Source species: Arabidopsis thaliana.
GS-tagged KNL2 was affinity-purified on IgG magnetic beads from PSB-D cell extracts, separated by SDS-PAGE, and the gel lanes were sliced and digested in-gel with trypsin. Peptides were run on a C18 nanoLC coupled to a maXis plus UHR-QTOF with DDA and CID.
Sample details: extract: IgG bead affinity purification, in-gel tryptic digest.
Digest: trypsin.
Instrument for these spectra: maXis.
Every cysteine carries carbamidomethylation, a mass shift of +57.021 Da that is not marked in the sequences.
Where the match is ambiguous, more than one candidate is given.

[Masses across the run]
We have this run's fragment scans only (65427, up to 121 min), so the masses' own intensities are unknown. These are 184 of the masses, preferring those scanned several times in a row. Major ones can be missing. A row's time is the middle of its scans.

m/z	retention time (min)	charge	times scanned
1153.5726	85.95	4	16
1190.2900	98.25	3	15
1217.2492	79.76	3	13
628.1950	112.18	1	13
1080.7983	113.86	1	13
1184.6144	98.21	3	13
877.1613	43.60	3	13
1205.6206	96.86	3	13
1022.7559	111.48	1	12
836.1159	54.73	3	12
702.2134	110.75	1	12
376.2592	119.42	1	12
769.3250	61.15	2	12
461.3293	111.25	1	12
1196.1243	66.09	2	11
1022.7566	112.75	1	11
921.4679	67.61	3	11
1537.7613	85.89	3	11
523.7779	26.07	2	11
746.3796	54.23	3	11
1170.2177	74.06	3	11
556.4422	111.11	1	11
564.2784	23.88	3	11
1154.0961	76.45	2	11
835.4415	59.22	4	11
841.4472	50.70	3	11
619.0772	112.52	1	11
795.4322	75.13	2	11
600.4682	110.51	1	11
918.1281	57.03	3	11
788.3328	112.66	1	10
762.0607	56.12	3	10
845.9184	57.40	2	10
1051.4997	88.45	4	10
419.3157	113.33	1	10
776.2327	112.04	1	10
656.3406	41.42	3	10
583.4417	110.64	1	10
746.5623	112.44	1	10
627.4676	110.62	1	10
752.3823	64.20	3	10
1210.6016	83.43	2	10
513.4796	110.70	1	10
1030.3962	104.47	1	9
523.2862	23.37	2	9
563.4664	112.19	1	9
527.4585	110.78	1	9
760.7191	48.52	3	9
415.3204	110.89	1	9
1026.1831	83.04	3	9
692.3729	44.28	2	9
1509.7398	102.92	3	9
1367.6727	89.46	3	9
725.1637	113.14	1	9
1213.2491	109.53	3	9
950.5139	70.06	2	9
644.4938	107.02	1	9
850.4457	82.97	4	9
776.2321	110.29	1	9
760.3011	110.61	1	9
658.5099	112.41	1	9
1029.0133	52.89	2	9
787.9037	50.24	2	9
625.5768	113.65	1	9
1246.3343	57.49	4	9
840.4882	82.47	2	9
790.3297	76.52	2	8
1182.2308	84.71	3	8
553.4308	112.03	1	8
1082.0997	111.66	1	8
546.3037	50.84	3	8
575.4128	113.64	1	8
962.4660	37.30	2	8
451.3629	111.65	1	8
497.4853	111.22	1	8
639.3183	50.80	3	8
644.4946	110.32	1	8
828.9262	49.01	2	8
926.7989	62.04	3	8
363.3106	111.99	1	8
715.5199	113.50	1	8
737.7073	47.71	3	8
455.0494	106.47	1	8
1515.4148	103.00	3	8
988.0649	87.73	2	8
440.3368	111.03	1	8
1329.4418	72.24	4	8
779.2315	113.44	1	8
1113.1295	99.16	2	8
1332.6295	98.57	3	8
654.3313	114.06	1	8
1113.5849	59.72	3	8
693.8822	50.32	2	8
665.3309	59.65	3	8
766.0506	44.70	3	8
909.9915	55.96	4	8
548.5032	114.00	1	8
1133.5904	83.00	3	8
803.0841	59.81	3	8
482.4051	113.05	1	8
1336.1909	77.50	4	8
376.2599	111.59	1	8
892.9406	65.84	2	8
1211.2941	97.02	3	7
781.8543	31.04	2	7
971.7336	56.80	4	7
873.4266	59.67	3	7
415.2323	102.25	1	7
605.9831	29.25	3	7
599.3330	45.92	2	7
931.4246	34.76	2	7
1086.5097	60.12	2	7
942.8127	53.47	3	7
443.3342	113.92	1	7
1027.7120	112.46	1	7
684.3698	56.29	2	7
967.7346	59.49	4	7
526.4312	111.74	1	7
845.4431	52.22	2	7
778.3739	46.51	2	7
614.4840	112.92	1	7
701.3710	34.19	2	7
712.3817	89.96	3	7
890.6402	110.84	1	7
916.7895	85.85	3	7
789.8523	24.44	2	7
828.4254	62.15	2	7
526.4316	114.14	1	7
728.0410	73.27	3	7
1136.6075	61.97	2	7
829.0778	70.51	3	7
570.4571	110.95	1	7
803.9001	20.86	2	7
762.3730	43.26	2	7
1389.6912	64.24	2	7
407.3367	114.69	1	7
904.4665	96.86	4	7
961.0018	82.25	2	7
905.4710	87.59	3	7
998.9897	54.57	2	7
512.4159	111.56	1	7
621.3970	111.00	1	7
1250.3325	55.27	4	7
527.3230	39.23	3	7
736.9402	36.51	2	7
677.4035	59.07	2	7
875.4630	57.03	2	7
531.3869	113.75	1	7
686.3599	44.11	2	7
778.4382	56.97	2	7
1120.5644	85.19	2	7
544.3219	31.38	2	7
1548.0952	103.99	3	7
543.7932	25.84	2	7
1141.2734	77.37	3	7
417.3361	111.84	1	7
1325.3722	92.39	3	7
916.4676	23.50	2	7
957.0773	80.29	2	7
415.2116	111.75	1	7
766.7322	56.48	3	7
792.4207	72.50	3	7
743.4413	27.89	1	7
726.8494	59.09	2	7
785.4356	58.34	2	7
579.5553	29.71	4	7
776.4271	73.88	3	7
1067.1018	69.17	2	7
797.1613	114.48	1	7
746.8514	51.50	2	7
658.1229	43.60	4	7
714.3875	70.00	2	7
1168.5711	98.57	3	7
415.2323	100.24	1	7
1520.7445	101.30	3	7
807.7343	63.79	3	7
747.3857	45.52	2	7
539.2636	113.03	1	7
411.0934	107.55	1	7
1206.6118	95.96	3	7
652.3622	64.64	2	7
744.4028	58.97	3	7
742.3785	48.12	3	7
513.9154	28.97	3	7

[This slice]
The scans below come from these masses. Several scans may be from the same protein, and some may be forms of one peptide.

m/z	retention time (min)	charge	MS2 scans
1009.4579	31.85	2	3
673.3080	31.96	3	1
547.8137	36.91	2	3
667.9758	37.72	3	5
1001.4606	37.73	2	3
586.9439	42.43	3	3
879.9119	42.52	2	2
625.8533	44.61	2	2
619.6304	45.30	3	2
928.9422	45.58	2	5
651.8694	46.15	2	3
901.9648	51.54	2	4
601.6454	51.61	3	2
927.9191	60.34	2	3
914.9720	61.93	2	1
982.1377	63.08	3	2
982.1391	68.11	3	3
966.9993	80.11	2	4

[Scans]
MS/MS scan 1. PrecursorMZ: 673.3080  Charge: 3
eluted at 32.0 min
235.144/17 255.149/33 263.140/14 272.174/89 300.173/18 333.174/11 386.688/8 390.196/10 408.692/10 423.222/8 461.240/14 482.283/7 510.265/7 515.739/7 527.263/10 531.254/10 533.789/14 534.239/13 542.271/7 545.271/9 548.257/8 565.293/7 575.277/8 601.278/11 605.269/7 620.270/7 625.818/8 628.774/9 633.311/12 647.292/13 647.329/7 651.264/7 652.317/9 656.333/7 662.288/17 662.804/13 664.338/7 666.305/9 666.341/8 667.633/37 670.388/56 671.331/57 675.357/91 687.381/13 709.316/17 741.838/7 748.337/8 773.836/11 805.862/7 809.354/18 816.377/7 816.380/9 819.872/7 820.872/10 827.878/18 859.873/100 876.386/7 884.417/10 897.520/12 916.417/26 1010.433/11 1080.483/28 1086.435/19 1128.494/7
Shortlist:
#1 WLTASHHVDFDTM[Oxidation]AGADK [0.99]
Source protein: Spliceosome-associated protein 130 A (SAP130A, P0DKL4)
Peaks accounted for: 272.174 -> a(2) | 300.173 -> b(2) | 333.174 -> y(3) | 390.196 -> y(4) | 461.240 -> y(5) | 667.633 -> precursor-NH3+++ | 709.316 -> y(7) | 741.838 -> y(14)-CH4SO++ | 773.836 -> y(14)++ | 805.862 -> b(14)-H2O++ | 809.354 -> y(15)++ | 827.878 -> y(16)-CH4SO++ | 859.873 -> y(16)++ | 884.417 -> y(17)-CH4SO++ | 916.417 -> y(17)++ | 1086.435 -> y(10)

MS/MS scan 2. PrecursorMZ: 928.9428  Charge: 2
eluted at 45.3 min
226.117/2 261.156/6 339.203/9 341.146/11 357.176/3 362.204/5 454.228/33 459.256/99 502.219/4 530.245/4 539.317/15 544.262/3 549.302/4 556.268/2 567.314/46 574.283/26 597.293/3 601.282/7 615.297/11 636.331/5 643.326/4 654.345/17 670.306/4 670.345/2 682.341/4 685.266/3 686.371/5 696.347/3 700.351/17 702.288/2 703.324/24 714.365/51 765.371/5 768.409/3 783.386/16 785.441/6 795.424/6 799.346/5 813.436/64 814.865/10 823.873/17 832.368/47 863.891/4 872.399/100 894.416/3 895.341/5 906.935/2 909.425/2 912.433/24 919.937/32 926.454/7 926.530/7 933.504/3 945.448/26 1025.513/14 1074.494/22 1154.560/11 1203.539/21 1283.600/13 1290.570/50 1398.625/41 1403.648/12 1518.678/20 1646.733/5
Shortlist:
#1 LPQDLSEEIEEDPTGGK [0.99]
Source protein: Spliceosome-associated protein 130 A (SAP130A, P0DKL4)
Peaks accounted for: 226.117 -> internal PQ | 261.156 -> y(3) | 339.203 -> b(3) | 341.146 -> internal PQD | 357.176 -> internal QDL | 362.204 -> y(4) | 454.228 -> b(4) | 459.256 -> y(5) | 539.317 -> a(5) | 549.302 -> b(5)-H2O | 556.268 -> y(6)-H2O | 567.314 -> b(5) | 574.283 -> y(6) | 636.331 -> b(6)-H2O | 654.345 -> b(6) | 670.306 -> internal PQDLSE | 703.324 -> y(7) | 765.371 -> b(7)-H2O | 783.386 -> b(7) | 814.865 -> y(15)-H2O++ | 823.873 -> y(15)++ | 832.368 -> y(8) | 863.891 -> y(16)-NH3++ | 872.399 -> y(16)++ | 894.416 -> b(8)-H2O | 912.433 -> b(8) | 919.937 -> precursor-H2O++ | 945.448 -> y(9) | 1025.513 -> b(9) | 1074.494 -> y(10) | 1154.560 -> b(10) | 1203.539 -> y(11) | 1283.600 -> b(11) | 1290.570 -> y(12) | 1398.625 -> b(12) | 1403.648 -> y(13) | 1518.678 -> y(14) | 1646.733 -> y(15)

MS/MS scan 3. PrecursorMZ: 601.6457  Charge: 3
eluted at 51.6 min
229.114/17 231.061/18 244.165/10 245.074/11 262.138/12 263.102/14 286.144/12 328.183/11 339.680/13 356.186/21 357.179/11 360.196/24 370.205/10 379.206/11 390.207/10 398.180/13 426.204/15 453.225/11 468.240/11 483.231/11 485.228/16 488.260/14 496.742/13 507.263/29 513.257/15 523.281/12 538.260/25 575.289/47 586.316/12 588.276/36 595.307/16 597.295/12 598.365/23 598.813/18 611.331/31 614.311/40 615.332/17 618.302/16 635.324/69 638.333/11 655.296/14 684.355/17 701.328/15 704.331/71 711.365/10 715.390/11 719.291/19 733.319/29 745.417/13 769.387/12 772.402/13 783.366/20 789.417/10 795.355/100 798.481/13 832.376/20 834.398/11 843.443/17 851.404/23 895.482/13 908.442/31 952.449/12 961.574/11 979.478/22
Shortlist:
#1 TQVEGVPLALCQFQGR [0.99]
Source protein: Spliceosome-associated protein 130 A (SAP130A, P0DKL4)
Peaks accounted for: 360.196 -> y(3) | 398.180 -> y(6)++ | 507.263 -> y(4) | 586.316 -> a(6) | 595.307 -> y(10)++ | 614.311 -> b(6) | 618.302 -> y(5)-NH3 | 635.324 -> y(5) | 711.365 -> b(7) | 795.355 -> y(6) | 895.482 -> b(9) | 908.442 -> y(7) | 979.478 -> y(8)

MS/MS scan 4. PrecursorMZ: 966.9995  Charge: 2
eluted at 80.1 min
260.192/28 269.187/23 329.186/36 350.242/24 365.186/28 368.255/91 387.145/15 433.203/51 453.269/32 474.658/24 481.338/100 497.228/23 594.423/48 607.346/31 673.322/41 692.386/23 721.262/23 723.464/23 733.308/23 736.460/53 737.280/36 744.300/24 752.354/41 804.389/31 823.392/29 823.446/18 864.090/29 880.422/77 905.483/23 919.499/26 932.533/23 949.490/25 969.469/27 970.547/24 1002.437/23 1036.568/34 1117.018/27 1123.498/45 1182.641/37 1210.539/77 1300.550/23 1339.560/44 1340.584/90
Shortlist:
#1 [Acetyl]-LLVIIESDQGAFTAEER [0.85]
#2 other [0.15]
Source protein: Spliceosome-associated protein 130 A (SAP130A, P0DKL4)
Peaks accounted for: 269.187 -> b(2) | 350.242 -> b(3)-H2O | 368.255 -> b(3) | 433.203 -> y(3) | 481.338 -> b(4) | 594.423 -> b(5) | 723.464 -> b(6) | 752.354 -> y(6) | 823.392 -> y(7) | 880.422 -> y(8) | 1036.568 -> b(9)-NH3 | 1123.498 -> y(10) | 1210.539 -> y(11) | 1339.560 -> y(12)

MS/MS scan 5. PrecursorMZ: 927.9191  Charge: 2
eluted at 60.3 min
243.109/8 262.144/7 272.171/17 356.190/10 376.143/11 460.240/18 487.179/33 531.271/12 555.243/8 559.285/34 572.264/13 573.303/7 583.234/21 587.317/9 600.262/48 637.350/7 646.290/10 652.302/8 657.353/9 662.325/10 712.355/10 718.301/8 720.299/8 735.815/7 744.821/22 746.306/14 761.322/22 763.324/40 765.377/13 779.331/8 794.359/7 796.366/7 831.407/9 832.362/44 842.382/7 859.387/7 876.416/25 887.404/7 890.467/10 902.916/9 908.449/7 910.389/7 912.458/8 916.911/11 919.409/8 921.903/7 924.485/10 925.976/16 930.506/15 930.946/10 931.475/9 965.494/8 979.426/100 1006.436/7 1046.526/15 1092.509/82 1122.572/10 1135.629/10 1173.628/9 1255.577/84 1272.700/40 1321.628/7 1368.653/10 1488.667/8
Shortlist:
#1 DENQLYIFADDCVPR [0.99]
Source protein: Spliceosome-associated protein 130 A (SAP130A, P0DKL4)
Peaks accounted for: 243.109 -> internal NQ | 272.171 -> y(2) | 356.190 -> internal NQL | 487.179 -> b(4) | 531.271 -> y(4) | 572.264 -> a(5) | 583.234 -> b(5)-NH3 | 600.262 -> b(5) | 646.290 -> y(5) | 746.306 -> b(6)-NH3 | 761.322 -> y(6) | 763.324 -> b(6) | 832.362 -> y(7) | 859.387 -> b(7)-NH3 | 876.416 -> b(7) | 919.409 -> precursor-NH3++ | 979.426 -> y(8) | 1006.436 -> b(8)-NH3 | 1092.509 -> y(9) | 1255.577 -> y(10) | 1368.653 -> y(11)

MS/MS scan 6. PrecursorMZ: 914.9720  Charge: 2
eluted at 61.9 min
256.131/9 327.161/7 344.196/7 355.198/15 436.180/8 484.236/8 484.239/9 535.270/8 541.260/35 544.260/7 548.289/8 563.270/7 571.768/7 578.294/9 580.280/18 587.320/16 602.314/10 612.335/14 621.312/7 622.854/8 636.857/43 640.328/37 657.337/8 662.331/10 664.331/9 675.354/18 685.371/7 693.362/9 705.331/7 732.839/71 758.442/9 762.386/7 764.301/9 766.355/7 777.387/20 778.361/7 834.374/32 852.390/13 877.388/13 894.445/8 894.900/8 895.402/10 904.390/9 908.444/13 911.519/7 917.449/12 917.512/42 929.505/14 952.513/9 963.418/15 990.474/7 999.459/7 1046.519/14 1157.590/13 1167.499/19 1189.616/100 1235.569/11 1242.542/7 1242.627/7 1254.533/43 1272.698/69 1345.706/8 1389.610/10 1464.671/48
Shortlist:
#1 [Delta:H(2)C(2)]-TQVEGVPLALCQFQGR [0.40]
#2 other [0.60]
Source protein: Spliceosome-associated protein 130 A (SAP130A, P0DKL4), if the peptide is right
Peaks accounted for: 256.131 -> b(2) | 355.198 -> b(3) | 484.239 -> b(4) | 541.260 -> b(5) | 612.335 -> a(6) | 640.328 -> b(6) | 908.444 -> y(7) | 1189.616 -> y(10) | 1345.706 -> y(12)

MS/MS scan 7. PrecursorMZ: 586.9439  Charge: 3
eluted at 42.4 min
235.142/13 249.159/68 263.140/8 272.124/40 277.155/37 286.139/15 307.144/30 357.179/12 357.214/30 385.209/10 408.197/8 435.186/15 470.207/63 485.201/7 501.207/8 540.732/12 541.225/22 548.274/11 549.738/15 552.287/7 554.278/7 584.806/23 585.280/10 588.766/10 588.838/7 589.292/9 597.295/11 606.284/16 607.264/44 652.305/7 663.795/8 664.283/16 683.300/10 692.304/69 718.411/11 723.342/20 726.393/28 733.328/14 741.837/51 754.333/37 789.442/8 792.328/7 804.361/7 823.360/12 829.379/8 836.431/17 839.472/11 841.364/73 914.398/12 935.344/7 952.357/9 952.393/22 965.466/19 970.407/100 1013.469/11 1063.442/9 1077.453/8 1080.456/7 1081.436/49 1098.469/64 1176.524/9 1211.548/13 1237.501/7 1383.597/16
Shortlist:
#1 IYVGDIQESFHYCK [0.99]
Source protein: Spliceosome-associated protein 130 A (SAP130A, P0DKL4)
Peaks accounted for: 235.142 -> internal YV-CO | 249.159 -> a(2) | 263.140 -> internal YV | 272.124 -> internal VGD | 277.155 -> b(2) | 286.139 -> internal GDI | 307.144 -> y(2) | 357.179 -> internal DIQ | 385.209 -> internal VGDI | 435.186 -> internal YVGD | 470.207 -> y(3) | 501.207 -> internal ESFH | 540.732 -> y(8)-H2O++ | 541.225 -> y(8)-NH3++ | 548.274 -> b(5) | 549.738 -> y(8)++ | 606.284 -> y(9)++ | 607.264 -> y(4) | 663.795 -> y(10)++ | 683.300 -> y(11)-H2O++ | 692.304 -> y(11)++ | 733.328 -> y(12)-NH3++ | 741.837 -> y(12)++ | 754.333 -> y(5) | 823.360 -> y(13)++ | 841.364 -> y(6) | 952.393 -> y(7)-H2O | 970.407 -> y(7) | 1080.456 -> y(8)-H2O | 1081.436 -> y(8)-NH3 | 1098.469 -> y(8) | 1211.548 -> y(9) | 1383.597 -> y(11)

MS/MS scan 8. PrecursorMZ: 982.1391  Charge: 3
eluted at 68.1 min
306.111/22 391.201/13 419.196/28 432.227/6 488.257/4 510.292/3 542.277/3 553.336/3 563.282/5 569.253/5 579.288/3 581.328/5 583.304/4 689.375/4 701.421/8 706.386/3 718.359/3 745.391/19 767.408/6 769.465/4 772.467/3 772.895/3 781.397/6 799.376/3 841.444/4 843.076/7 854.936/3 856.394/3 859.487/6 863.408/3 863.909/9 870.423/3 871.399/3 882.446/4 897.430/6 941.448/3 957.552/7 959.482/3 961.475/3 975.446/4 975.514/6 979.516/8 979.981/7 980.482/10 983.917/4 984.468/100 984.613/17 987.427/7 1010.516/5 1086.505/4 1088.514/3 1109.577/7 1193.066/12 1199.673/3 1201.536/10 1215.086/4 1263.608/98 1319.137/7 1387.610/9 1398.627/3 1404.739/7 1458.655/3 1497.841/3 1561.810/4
Shortlist:
#1 ASM[Oxidation]IPGGSESIMYGTVMGSIGALHAFTSR [0.60]
#2 other [0.40]
Source protein: Spliceosome-associated protein 130 A (SAP130A, P0DKL4), if the peptide is right
Peaks accounted for: 306.111 -> b(3) | 391.201 -> a(4) | 419.196 -> b(4) | 718.359 -> y(6) | 941.448 -> y(18)-NH3++ | 1215.086 -> y(24)++ | 1263.608 -> y(25)++

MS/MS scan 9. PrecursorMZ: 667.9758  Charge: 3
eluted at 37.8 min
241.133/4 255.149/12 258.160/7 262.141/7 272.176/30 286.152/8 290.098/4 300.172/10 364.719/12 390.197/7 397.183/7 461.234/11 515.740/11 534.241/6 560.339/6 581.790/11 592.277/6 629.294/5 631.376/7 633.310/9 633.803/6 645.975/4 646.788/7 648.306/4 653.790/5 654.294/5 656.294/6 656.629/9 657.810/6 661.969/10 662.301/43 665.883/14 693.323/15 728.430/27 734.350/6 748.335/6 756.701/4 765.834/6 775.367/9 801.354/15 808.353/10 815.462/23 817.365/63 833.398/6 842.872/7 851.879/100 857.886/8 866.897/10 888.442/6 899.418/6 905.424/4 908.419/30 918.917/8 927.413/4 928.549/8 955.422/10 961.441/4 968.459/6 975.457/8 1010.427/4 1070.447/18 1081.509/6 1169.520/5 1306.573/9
Against scan 1, the neutral mass is about 16.00 Da lighter. Recurring here: scan 1's b(2), y(4) and y(5). Shifted by that mass, divided by the ion's charge: that scan's y(7) to 693.323, y(10) to 1070.447, y(14)++ to 765.834, y(15)++ to 801.354, y(16)++ to 851.879.
Shortlist:
#1 WLTASHHVDFDTMAGADK [0.99]
Source protein: Spliceosome-associated protein 130 A (SAP130A, P0DKL4)
Peaks accounted for: 262.141 -> y(2) | 272.176 -> a(2) | 300.172 -> b(2) | 390.197 -> y(4) | 397.183 -> internal TASH | 461.234 -> y(5) | 592.277 -> y(6) | 653.790 -> y(12)++ | 654.294 -> y(12)++ isotope | 661.969 -> precursor-H2O+++ | 662.301 -> precursor-NH3+++ | 693.323 -> y(7) | 765.834 -> y(14)++ | 801.354 -> y(15)++ | 808.353 -> y(8) | 833.398 -> b(7) | 842.872 -> y(16)-H2O++ | 851.879 -> y(16)++ | 899.418 -> y(17)-H2O++ | 908.419 -> y(17)++ | 955.422 -> y(9) | 1070.447 -> y(10) | 1169.520 -> y(11) | 1306.573 -> y(12)

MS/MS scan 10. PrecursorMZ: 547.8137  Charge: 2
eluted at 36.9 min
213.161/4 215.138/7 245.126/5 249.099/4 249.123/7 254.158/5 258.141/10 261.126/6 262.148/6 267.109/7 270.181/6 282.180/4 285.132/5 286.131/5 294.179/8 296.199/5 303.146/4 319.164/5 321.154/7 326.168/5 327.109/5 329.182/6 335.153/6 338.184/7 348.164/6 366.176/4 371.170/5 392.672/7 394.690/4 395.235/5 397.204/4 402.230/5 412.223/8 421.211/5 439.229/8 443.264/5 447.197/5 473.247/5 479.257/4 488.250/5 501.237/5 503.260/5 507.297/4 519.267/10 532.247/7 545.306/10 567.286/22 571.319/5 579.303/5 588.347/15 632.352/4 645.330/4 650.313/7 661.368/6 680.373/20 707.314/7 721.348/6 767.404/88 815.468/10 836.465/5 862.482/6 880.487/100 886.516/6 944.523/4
Shortlist:
#1 TIISIQTYR [0.99]
Source protein: Spliceosome-associated protein 130 A (SAP130A, P0DKL4)
Peaks accounted for: 215.138 -> b(2) | 321.154 -> y(2)-NH3 | 329.182 -> internal SIQ | 338.184 -> y(2) | 439.229 -> y(3) | 567.286 -> y(4) | 680.373 -> y(5) | 767.404 -> y(6) | 862.482 -> y(7)-H2O | 880.487 -> y(7)

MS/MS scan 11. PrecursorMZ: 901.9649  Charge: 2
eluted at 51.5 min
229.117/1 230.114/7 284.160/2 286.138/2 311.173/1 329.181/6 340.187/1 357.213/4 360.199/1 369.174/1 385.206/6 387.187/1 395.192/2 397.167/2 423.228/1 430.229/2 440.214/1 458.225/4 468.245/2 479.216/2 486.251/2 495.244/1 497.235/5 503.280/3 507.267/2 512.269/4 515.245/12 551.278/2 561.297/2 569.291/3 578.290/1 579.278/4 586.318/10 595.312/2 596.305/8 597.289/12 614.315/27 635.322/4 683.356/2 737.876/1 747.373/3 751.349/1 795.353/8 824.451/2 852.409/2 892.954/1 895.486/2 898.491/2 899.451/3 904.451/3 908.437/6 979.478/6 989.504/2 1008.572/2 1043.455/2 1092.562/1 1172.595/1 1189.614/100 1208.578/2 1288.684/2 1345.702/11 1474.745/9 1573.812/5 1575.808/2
The same neutral mass as scan 3, at another charge and at about the same time. Shared peaks include scan 3's b(9), y(3), y(4), y(5), y(6), y(7), y(8) and y(10)++.
Shortlist:
#1 TQVEGVPLALCQFQGR [0.99]
Source protein: Spliceosome-associated protein 130 A (SAP130A, P0DKL4)
Peaks accounted for: 229.117 -> internal VE | 230.114 -> b(2) | 286.138 -> internal VEG | 311.173 -> b(3)-H2O | 329.181 -> b(3) | 360.199 -> y(3) | 385.206 -> internal VEGV | 430.229 -> a(4) | 440.214 -> b(4)-H2O | 458.225 -> b(4) | 497.235 -> b(5)-H2O | 507.267 -> y(4) | 515.245 -> b(5) | 586.318 -> a(6) | 595.312 -> y(10)++ | 596.305 -> b(6)-H2O | 597.289 -> b(6)-NH3 | 614.315 -> b(6) | 635.322 -> y(5) | 683.356 -> internal PLALCQ | 737.876 -> y(13)++ | 795.353 -> y(6) | 824.451 -> b(8) | 892.954 -> precursor-H2O++ | 895.486 -> b(9) | 908.437 -> y(7) | 979.478 -> y(8) | 1008.572 -> b(10) | 1092.562 -> y(9) | 1172.595 -> y(10)-NH3 | 1189.614 -> y(10) | 1288.684 -> y(11) | 1345.702 -> y(12) | 1474.745 -> y(13) | 1573.812 -> y(14)

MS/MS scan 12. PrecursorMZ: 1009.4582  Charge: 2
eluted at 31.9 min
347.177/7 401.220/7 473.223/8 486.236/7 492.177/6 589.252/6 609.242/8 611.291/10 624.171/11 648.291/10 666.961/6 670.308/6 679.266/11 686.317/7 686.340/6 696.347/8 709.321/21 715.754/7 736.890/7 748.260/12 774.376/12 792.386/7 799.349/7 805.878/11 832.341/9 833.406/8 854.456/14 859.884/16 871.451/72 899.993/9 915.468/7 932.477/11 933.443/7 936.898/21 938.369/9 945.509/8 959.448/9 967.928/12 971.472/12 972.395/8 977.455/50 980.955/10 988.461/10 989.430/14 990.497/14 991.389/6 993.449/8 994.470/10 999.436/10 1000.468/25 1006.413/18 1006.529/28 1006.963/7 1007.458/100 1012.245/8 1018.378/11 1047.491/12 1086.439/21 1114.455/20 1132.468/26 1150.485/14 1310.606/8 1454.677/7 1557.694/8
The same neutral mass as scan 1, in a different charge state and at about the same time. Recurring here: scan 1's y(7), y(10) and y(16)++.
Shortlist:
#1 WLTASHHVDFDTM[Oxidation]AGADK [0.90]
Source protein: Spliceosome-associated protein 130 A (SAP130A, P0DKL4)
Peaks accounted for: 401.220 -> b(3) | 696.347 -> b(6) | 709.321 -> y(7) | 833.406 -> b(7) | 859.884 -> y(16)++ | 932.477 -> b(8) | 977.455 -> precursor-CH4SO++ | 1000.468 -> precursor-H2O++ | 1047.491 -> b(9) | 1086.439 -> y(10) | 1557.694 -> b(13)

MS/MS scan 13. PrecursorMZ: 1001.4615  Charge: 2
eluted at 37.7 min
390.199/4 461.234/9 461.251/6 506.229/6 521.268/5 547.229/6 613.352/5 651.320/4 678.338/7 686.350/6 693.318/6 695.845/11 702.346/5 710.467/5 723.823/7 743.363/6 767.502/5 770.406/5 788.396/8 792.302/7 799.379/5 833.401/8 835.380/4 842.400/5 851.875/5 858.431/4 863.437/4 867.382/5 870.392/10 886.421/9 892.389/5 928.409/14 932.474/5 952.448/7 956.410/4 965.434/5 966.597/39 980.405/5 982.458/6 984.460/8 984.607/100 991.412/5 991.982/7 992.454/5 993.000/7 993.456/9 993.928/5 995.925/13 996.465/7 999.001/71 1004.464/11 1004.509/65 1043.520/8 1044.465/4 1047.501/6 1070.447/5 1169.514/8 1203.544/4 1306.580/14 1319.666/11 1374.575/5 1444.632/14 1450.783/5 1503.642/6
Same neutral mass as scan 9, at another charge and at about the same time. Recurring here: that scan's b(7), y(4), y(5), y(7), y(10), y(11), y(12) and y(16)++.
Shortlist:
#1 WLTASHHVDFDTMAGADK [0.90]
Source protein: Spliceosome-associated protein 130 A (SAP130A, P0DKL4)
Peaks accounted for: 390.199 -> y(4) | 461.234 -> y(5) | 678.338 -> b(6)-H2O | 693.318 -> y(7) | 833.401 -> b(7) | 835.380 -> b(15)++ | 851.875 -> y(16)++ | 928.409 -> b(17)++ | 932.474 -> b(8) | 992.454 -> precursor-H2O++ | 1047.501 -> b(9) | 1070.447 -> y(10) | 1169.514 -> y(11) | 1306.580 -> y(12)

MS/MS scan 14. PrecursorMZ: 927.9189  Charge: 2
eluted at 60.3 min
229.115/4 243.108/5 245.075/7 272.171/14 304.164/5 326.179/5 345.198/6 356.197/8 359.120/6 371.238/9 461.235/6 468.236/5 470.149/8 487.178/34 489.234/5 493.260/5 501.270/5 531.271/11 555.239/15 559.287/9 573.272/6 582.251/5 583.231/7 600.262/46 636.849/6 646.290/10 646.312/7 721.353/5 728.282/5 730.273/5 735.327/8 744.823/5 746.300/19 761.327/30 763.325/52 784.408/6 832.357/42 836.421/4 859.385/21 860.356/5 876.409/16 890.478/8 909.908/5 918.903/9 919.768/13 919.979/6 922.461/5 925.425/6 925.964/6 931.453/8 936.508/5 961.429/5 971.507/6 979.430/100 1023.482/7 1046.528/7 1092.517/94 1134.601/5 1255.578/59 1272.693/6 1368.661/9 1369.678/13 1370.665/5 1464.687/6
Same precursor as scan 5 and at about the same time. Shared peaks include that scan's y(2), y(4), y(6), y(7), y(8), y(9), y(10) and y(11).
Shortlist:
#1 DENQLYIFADDCVPR [0.99]
Source protein: Spliceosome-associated protein 130 A (SAP130A, P0DKL4)
Peaks accounted for: 243.108 -> internal NQ | 245.075 -> b(2) | 272.171 -> y(2) | 359.120 -> b(3) | 371.238 -> y(3) | 470.149 -> b(4)-NH3 | 487.178 -> b(4) | 531.271 -> y(4) | 582.251 -> b(5)-H2O | 583.231 -> b(5)-NH3 | 600.262 -> b(5) | 735.327 -> a(6) | 746.300 -> b(6)-NH3 | 761.327 -> y(6) | 763.325 -> b(6) | 832.357 -> y(7) | 859.385 -> b(7)-NH3 | 876.409 -> b(7) | 979.430 -> y(8) | 1023.482 -> b(8) | 1092.517 -> y(9) | 1255.578 -> y(10) | 1368.661 -> y(11)

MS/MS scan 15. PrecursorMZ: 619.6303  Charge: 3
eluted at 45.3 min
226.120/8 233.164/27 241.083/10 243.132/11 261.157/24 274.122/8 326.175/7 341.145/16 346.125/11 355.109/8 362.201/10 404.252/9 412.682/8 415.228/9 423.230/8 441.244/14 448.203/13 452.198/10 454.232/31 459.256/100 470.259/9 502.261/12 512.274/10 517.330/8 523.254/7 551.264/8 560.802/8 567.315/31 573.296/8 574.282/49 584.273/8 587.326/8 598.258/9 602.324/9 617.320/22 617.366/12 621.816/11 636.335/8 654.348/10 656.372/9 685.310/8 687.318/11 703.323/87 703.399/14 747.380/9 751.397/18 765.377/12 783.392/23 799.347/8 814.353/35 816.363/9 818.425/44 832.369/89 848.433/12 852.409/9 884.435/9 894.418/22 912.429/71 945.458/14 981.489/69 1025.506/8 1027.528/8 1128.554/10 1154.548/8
Same neutral mass as scan 2, at another charge and at about the same time. Recurring here: scan 2's b(10), y(3), y(4), y(5), y(6), y(7), y(8) and y(9).
Shortlist:
#1 LPQDLSEEIEEDPTGGK [0.99]
Source protein: Spliceosome-associated protein 130 A (SAP130A, P0DKL4)
Peaks accounted for: 226.120 -> internal PQ | 243.132 -> internal EI | 261.157 -> y(3) | 341.145 -> internal PQD | 346.125 -> internal SEE | 362.201 -> y(4) | 441.244 -> y(5)-H2O | 454.232 -> b(4) | 459.256 -> y(5) | 567.315 -> b(5) | 574.282 -> y(6) | 636.335 -> b(6)-H2O | 654.348 -> b(6) | 685.310 -> y(7)-H2O | 703.323 -> y(7) | 765.377 -> b(7)-H2O | 783.392 -> b(7) | 814.353 -> y(8)-H2O | 832.369 -> y(8) | 884.435 -> a(8) | 894.418 -> b(8)-H2O | 912.429 -> b(8) | 945.458 -> y(9) | 1025.506 -> b(9) | 1154.548 -> b(10)

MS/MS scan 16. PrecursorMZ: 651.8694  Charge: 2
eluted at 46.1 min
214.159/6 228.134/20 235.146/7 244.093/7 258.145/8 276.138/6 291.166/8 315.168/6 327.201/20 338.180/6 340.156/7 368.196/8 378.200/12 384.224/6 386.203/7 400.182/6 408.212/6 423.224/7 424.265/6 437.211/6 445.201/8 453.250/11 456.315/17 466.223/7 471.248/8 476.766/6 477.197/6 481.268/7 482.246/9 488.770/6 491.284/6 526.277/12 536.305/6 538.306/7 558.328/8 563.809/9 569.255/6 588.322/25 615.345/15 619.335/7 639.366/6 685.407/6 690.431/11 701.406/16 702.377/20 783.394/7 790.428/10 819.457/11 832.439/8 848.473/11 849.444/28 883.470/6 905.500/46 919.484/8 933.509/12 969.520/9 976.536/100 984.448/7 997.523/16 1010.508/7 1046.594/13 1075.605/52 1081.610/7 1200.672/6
Shortlist:
#1 NLVAGFIHIYR [0.99]
Source protein: Spliceosome-associated protein 130 A (SAP130A, P0DKL4)
Peaks accounted for: 228.134 -> b(2) | 327.201 -> b(3) | 338.180 -> y(2) | 453.250 -> y(7)++ | 488.770 -> y(8)++ | 538.306 -> y(9)++ | 588.322 -> y(4) | 701.406 -> y(5) | 848.473 -> y(6) | 905.500 -> y(7) | 976.536 -> y(8) | 1075.605 -> y(9)

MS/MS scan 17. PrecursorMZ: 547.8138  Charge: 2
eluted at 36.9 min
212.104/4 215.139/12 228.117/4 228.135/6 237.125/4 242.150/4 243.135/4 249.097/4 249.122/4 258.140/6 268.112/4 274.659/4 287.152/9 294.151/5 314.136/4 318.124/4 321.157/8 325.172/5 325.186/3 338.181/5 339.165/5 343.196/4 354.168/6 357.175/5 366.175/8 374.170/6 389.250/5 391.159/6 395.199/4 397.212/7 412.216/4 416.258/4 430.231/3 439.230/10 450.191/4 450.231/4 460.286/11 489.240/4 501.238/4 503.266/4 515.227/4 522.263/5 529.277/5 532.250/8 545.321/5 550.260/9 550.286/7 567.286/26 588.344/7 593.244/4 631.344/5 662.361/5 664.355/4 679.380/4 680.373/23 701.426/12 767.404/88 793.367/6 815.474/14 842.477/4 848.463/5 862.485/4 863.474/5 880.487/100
Same precursor as scan 10 and at about the same time. Shared peaks include scan 10's b(2), y(2), y(3), y(4), y(5), y(6) and y(7).
Shortlist:
#1 TIISIQTYR [0.99]
Source protein: Spliceosome-associated protein 130 A (SAP130A, P0DKL4)
Peaks accounted for: 215.139 -> b(2) | 242.150 -> internal IQ | 321.157 -> y(2)-NH3 | 325.186 -> internal IQT-H2O | 338.181 -> y(2) | 343.196 -> internal IQT | 430.231 -> internal SIQT | 439.230 -> y(3) | 550.260 -> y(4)-NH3 | 567.286 -> y(4) | 662.361 -> y(5)-H2O | 680.373 -> y(5) | 767.404 -> y(6) | 862.485 -> y(7)-H2O | 863.474 -> y(7)-NH3 | 880.487 -> y(7)

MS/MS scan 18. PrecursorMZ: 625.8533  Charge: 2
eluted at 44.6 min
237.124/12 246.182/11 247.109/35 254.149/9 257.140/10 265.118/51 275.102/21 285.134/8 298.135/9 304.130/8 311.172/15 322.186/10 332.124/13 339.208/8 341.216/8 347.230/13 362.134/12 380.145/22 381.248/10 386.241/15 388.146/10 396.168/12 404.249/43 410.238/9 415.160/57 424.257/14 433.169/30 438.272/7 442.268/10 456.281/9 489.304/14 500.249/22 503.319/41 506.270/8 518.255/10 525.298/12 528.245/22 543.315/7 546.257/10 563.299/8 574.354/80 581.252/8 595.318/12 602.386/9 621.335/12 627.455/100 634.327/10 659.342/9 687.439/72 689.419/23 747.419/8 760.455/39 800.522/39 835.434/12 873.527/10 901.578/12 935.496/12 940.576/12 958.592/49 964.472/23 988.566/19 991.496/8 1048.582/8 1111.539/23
Shortlist:
#1 EYGTLLAVGTVK [0.99]
Source protein: Spliceosome-associated protein 130 A (SAP130A, P0DKL4)
Peaks accounted for: 246.182 -> y(2) | 265.118 -> a(2) | 275.102 -> b(2)-H2O | 332.124 -> b(3)-H2O | 341.216 -> internal LAVG | 347.230 -> y(3) | 386.241 -> y(4)-H2O | 404.249 -> y(4) | 433.169 -> b(4)-H2O | 503.319 -> y(5) | 546.257 -> b(5)-H2O | 574.354 -> y(6) | 659.342 -> b(6)-H2O | 687.439 -> y(7) | 800.522 -> y(8) | 901.578 -> y(9) | 940.576 -> y(10)-H2O | 958.592 -> y(10)
Apparently also in the isolation window: YTDIASLGTLAK, charge 2, m/z 626.84; its peaks: 380.145 -> b(3) | 489.304 -> y(5) | 602.386 -> y(6) | 689.419 -> y(7) | 760.455 -> y(8) | 988.566 -> y(10)

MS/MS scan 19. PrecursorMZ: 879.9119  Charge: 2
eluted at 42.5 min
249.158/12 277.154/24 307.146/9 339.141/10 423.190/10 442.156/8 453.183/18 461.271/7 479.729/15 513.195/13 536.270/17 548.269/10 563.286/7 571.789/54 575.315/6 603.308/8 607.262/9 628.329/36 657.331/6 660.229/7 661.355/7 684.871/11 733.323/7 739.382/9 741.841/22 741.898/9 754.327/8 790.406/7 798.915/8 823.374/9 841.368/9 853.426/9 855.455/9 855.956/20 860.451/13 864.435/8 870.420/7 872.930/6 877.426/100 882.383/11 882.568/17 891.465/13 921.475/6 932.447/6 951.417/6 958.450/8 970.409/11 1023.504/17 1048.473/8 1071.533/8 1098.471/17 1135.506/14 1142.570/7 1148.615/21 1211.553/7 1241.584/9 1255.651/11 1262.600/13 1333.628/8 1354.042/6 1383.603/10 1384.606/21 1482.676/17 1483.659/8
Same neutral mass as scan 7, at another charge and at about the same time. Shared peaks include that scan's y(5), y(6), y(7), y(8), y(9), y(11), y(12)++ and y(13)++.
Shortlist:
#1 IYVGDIQESFHYCK [0.99]
Source protein: Spliceosome-associated protein 130 A (SAP130A, P0DKL4)
Peaks accounted for: 249.158 -> a(2) | 277.154 -> b(2) | 307.146 -> y(2) | 453.183 -> y(3)-NH3 | 548.269 -> b(5) | 607.262 -> y(4) | 661.355 -> b(6) | 733.323 -> y(12)-NH3++ | 741.841 -> y(12)++ | 754.327 -> y(5) | 823.374 -> y(13)++ | 841.368 -> y(6) | 970.409 -> y(7) | 1098.471 -> y(8) | 1211.553 -> y(9) | 1383.603 -> y(11) | 1482.676 -> y(12)

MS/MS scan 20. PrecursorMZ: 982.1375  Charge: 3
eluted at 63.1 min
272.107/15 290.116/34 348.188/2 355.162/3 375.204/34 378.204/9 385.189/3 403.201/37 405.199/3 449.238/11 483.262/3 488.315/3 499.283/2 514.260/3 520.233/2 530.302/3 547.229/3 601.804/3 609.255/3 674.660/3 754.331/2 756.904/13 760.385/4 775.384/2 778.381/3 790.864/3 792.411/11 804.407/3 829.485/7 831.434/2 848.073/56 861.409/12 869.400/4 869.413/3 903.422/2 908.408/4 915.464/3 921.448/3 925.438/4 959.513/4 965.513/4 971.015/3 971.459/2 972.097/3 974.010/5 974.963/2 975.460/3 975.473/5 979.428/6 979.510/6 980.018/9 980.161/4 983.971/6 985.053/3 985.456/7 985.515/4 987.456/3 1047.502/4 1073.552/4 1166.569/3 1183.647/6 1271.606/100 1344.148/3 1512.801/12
Shortlist:
#1 ASMIPGGSESIMYGTVM[Oxidation]GSIGALHAFTSR [0.40]
#2 ASMIPGGSESIM[Oxidation]YGTVMGSIGALHAFTSR [0.15]
#3 other [0.45]
The site of the modification is ambiguous.
Source protein: Spliceosome-associated protein 130 A (SAP130A, P0DKL4), if the peptide is right
Peaks accounted for, assuming the first: 272.107 -> b(3)-H2O | 290.116 -> b(3) | 375.204 -> a(4) | 385.189 -> b(4)-H2O | 403.201 -> b(4) | 959.513 -> y(9) | 1271.606 -> y(25)++

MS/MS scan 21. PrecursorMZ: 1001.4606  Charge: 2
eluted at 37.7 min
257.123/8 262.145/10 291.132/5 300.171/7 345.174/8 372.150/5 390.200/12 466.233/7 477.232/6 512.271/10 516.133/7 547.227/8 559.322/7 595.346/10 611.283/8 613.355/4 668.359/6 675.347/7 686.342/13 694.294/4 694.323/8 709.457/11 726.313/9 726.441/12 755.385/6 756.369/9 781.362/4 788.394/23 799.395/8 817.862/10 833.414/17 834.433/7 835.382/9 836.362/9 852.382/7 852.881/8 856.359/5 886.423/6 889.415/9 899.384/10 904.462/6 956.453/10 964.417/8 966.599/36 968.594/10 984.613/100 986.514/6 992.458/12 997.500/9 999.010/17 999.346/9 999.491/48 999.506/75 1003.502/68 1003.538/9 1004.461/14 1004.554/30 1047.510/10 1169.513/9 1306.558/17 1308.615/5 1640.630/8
The same neutral mass as scan 9, in a different charge state and at about the same time. The peaks in common include that scan's b(2), b(7), y(2), y(4), y(11) and y(12).
Shortlist:
#1 WLTASHHVDFDTMAGADK [0.90]
Source protein: Spliceosome-associated protein 130 A (SAP130A, P0DKL4)
Peaks accounted for: 262.145 -> y(2) | 300.171 -> b(2) | 390.200 -> y(4) | 833.414 -> b(7) | 835.382 -> b(15)++ | 992.458 -> precursor-H2O++ | 1047.510 -> b(9) | 1169.513 -> y(11) | 1306.558 -> y(12)

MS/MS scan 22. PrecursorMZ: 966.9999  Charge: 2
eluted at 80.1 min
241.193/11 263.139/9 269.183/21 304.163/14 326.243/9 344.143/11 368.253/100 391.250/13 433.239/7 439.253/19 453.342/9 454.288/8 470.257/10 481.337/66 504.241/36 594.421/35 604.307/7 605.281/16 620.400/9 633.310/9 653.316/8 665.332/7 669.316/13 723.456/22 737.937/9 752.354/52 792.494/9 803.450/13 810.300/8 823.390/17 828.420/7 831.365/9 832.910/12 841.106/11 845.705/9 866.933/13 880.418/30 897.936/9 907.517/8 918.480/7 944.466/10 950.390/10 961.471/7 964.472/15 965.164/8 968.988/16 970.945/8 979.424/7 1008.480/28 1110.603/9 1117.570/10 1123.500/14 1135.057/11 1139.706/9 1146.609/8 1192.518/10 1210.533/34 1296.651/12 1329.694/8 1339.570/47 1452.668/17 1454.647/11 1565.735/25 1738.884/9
Same precursor as scan 4 and at about the same time. Shared peaks include scan 4's b(5), b(6), y(6), y(7), y(8), y(10), y(11) and y(12).
Shortlist:
#1 [Acetyl]-LLVIIESDQGAFTAEER [0.85]
#2 other [0.15]
Source protein: Spliceosome-associated protein 130 A (SAP130A, P0DKL4)
Peaks accounted for: 241.193 -> a(2) | 269.183 -> b(2) | 304.163 -> y(2) | 326.243 -> internal LVI | 368.253 -> b(3) | 453.342 -> a(4) | 481.337 -> b(4) | 504.241 -> y(4) | 594.421 -> b(5) | 605.281 -> y(5) | 723.456 -> b(6) | 752.354 -> y(6) | 792.494 -> b(7)-H2O | 823.390 -> y(7) | 832.910 -> y(15)++ | 880.418 -> y(8) | 907.517 -> b(8)-H2O | 1008.480 -> y(9) | 1110.603 -> b(10) | 1123.500 -> y(10) | 1192.518 -> y(11)-H2O | 1210.533 -> y(11) | 1339.570 -> y(12) | 1452.668 -> y(13) | 1565.735 -> y(14)

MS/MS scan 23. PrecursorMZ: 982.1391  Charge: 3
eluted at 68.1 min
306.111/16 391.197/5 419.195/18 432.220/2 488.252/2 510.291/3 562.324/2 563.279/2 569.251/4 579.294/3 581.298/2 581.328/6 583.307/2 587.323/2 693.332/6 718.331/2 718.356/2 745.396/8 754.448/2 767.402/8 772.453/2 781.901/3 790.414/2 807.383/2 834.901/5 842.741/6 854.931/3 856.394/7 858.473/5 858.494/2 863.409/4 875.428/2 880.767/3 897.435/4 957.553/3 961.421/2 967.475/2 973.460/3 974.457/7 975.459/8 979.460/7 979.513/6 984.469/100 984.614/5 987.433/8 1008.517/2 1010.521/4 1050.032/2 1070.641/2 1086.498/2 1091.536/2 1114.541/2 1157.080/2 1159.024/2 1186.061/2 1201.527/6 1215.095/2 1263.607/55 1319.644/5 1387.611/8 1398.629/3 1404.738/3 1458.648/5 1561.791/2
Shortlist:
#1 ASM[Oxidation]IPGGSESIMYGTVMGSIGALHAFTSR [0.90]
Source protein: Spliceosome-associated protein 130 A (SAP130A, P0DKL4)
Peaks accounted for: 306.111 -> b(3) | 391.197 -> a(4) | 419.195 -> b(4) | 581.298 -> y(5) | 718.356 -> y(6) | 875.428 -> y(17)-H2O++ | 1050.032 -> y(20)++ | 1114.541 -> y(21)++ | 1215.095 -> y(24)++ | 1263.607 -> y(25)++

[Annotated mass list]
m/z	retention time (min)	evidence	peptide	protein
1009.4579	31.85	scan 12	WLTASHHVDFDTM[Oxidation]AGADK	SAP130A
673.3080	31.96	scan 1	WLTASHHVDFDTM[Oxidation]AGADK	SAP130A
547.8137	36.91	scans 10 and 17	TIISIQTYR	SAP130A
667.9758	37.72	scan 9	WLTASHHVDFDTMAGADK	SAP130A
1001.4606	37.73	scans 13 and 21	WLTASHHVDFDTMAGADK	SAP130A
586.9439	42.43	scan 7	IYVGDIQESFHYCK	SAP130A
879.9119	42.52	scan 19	IYVGDIQESFHYCK	SAP130A
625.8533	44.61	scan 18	EYGTLLAVGTVK	SAP130A
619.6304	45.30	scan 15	LPQDLSEEIEEDPTGGK	SAP130A
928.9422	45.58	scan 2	LPQDLSEEIEEDPTGGK	SAP130A
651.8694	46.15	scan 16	NLVAGFIHIYR	SAP130A
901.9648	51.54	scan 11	TQVEGVPLALCQFQGR	SAP130A
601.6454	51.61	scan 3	TQVEGVPLALCQFQGR	SAP130A
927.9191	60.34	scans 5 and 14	DENQLYIFADDCVPR	SAP130A
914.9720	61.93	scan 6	[Delta:H(2)C(2)]-TQVEGVPLALCQFQGR (only a guess)	SAP130A, if the peptide is right
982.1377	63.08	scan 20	ASMIPGGSESIMYGTVM[Oxidation]GSIGALHAFTSR (only a guess)	SAP130A, if the peptide is right
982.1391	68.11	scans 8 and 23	ASM[Oxidation]IPGGSESIMYGTVMGSIGALHAFTSR	SAP130A
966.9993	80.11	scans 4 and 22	[Acetyl]-LLVIIESDQGAFTAEER	SAP130A

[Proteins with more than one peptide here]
- Scans 1, 2, 3, 4, 5, 7, 9, 10, 11, 12, 13, 14, 15, 16, 17, 18, 19, 21, 22 and 23: 10 peptides of Spliceosome-associated protein 130 A (SAP130A, P0DKL4). These scans cover residues 791-807, 897-908, 917-927, 941-956, 987-995, 998-1011, 1015-1047, 1056-1072 and 1105-1133 of its 1214 residues. Scans 6, 8 and 20 may belong here too.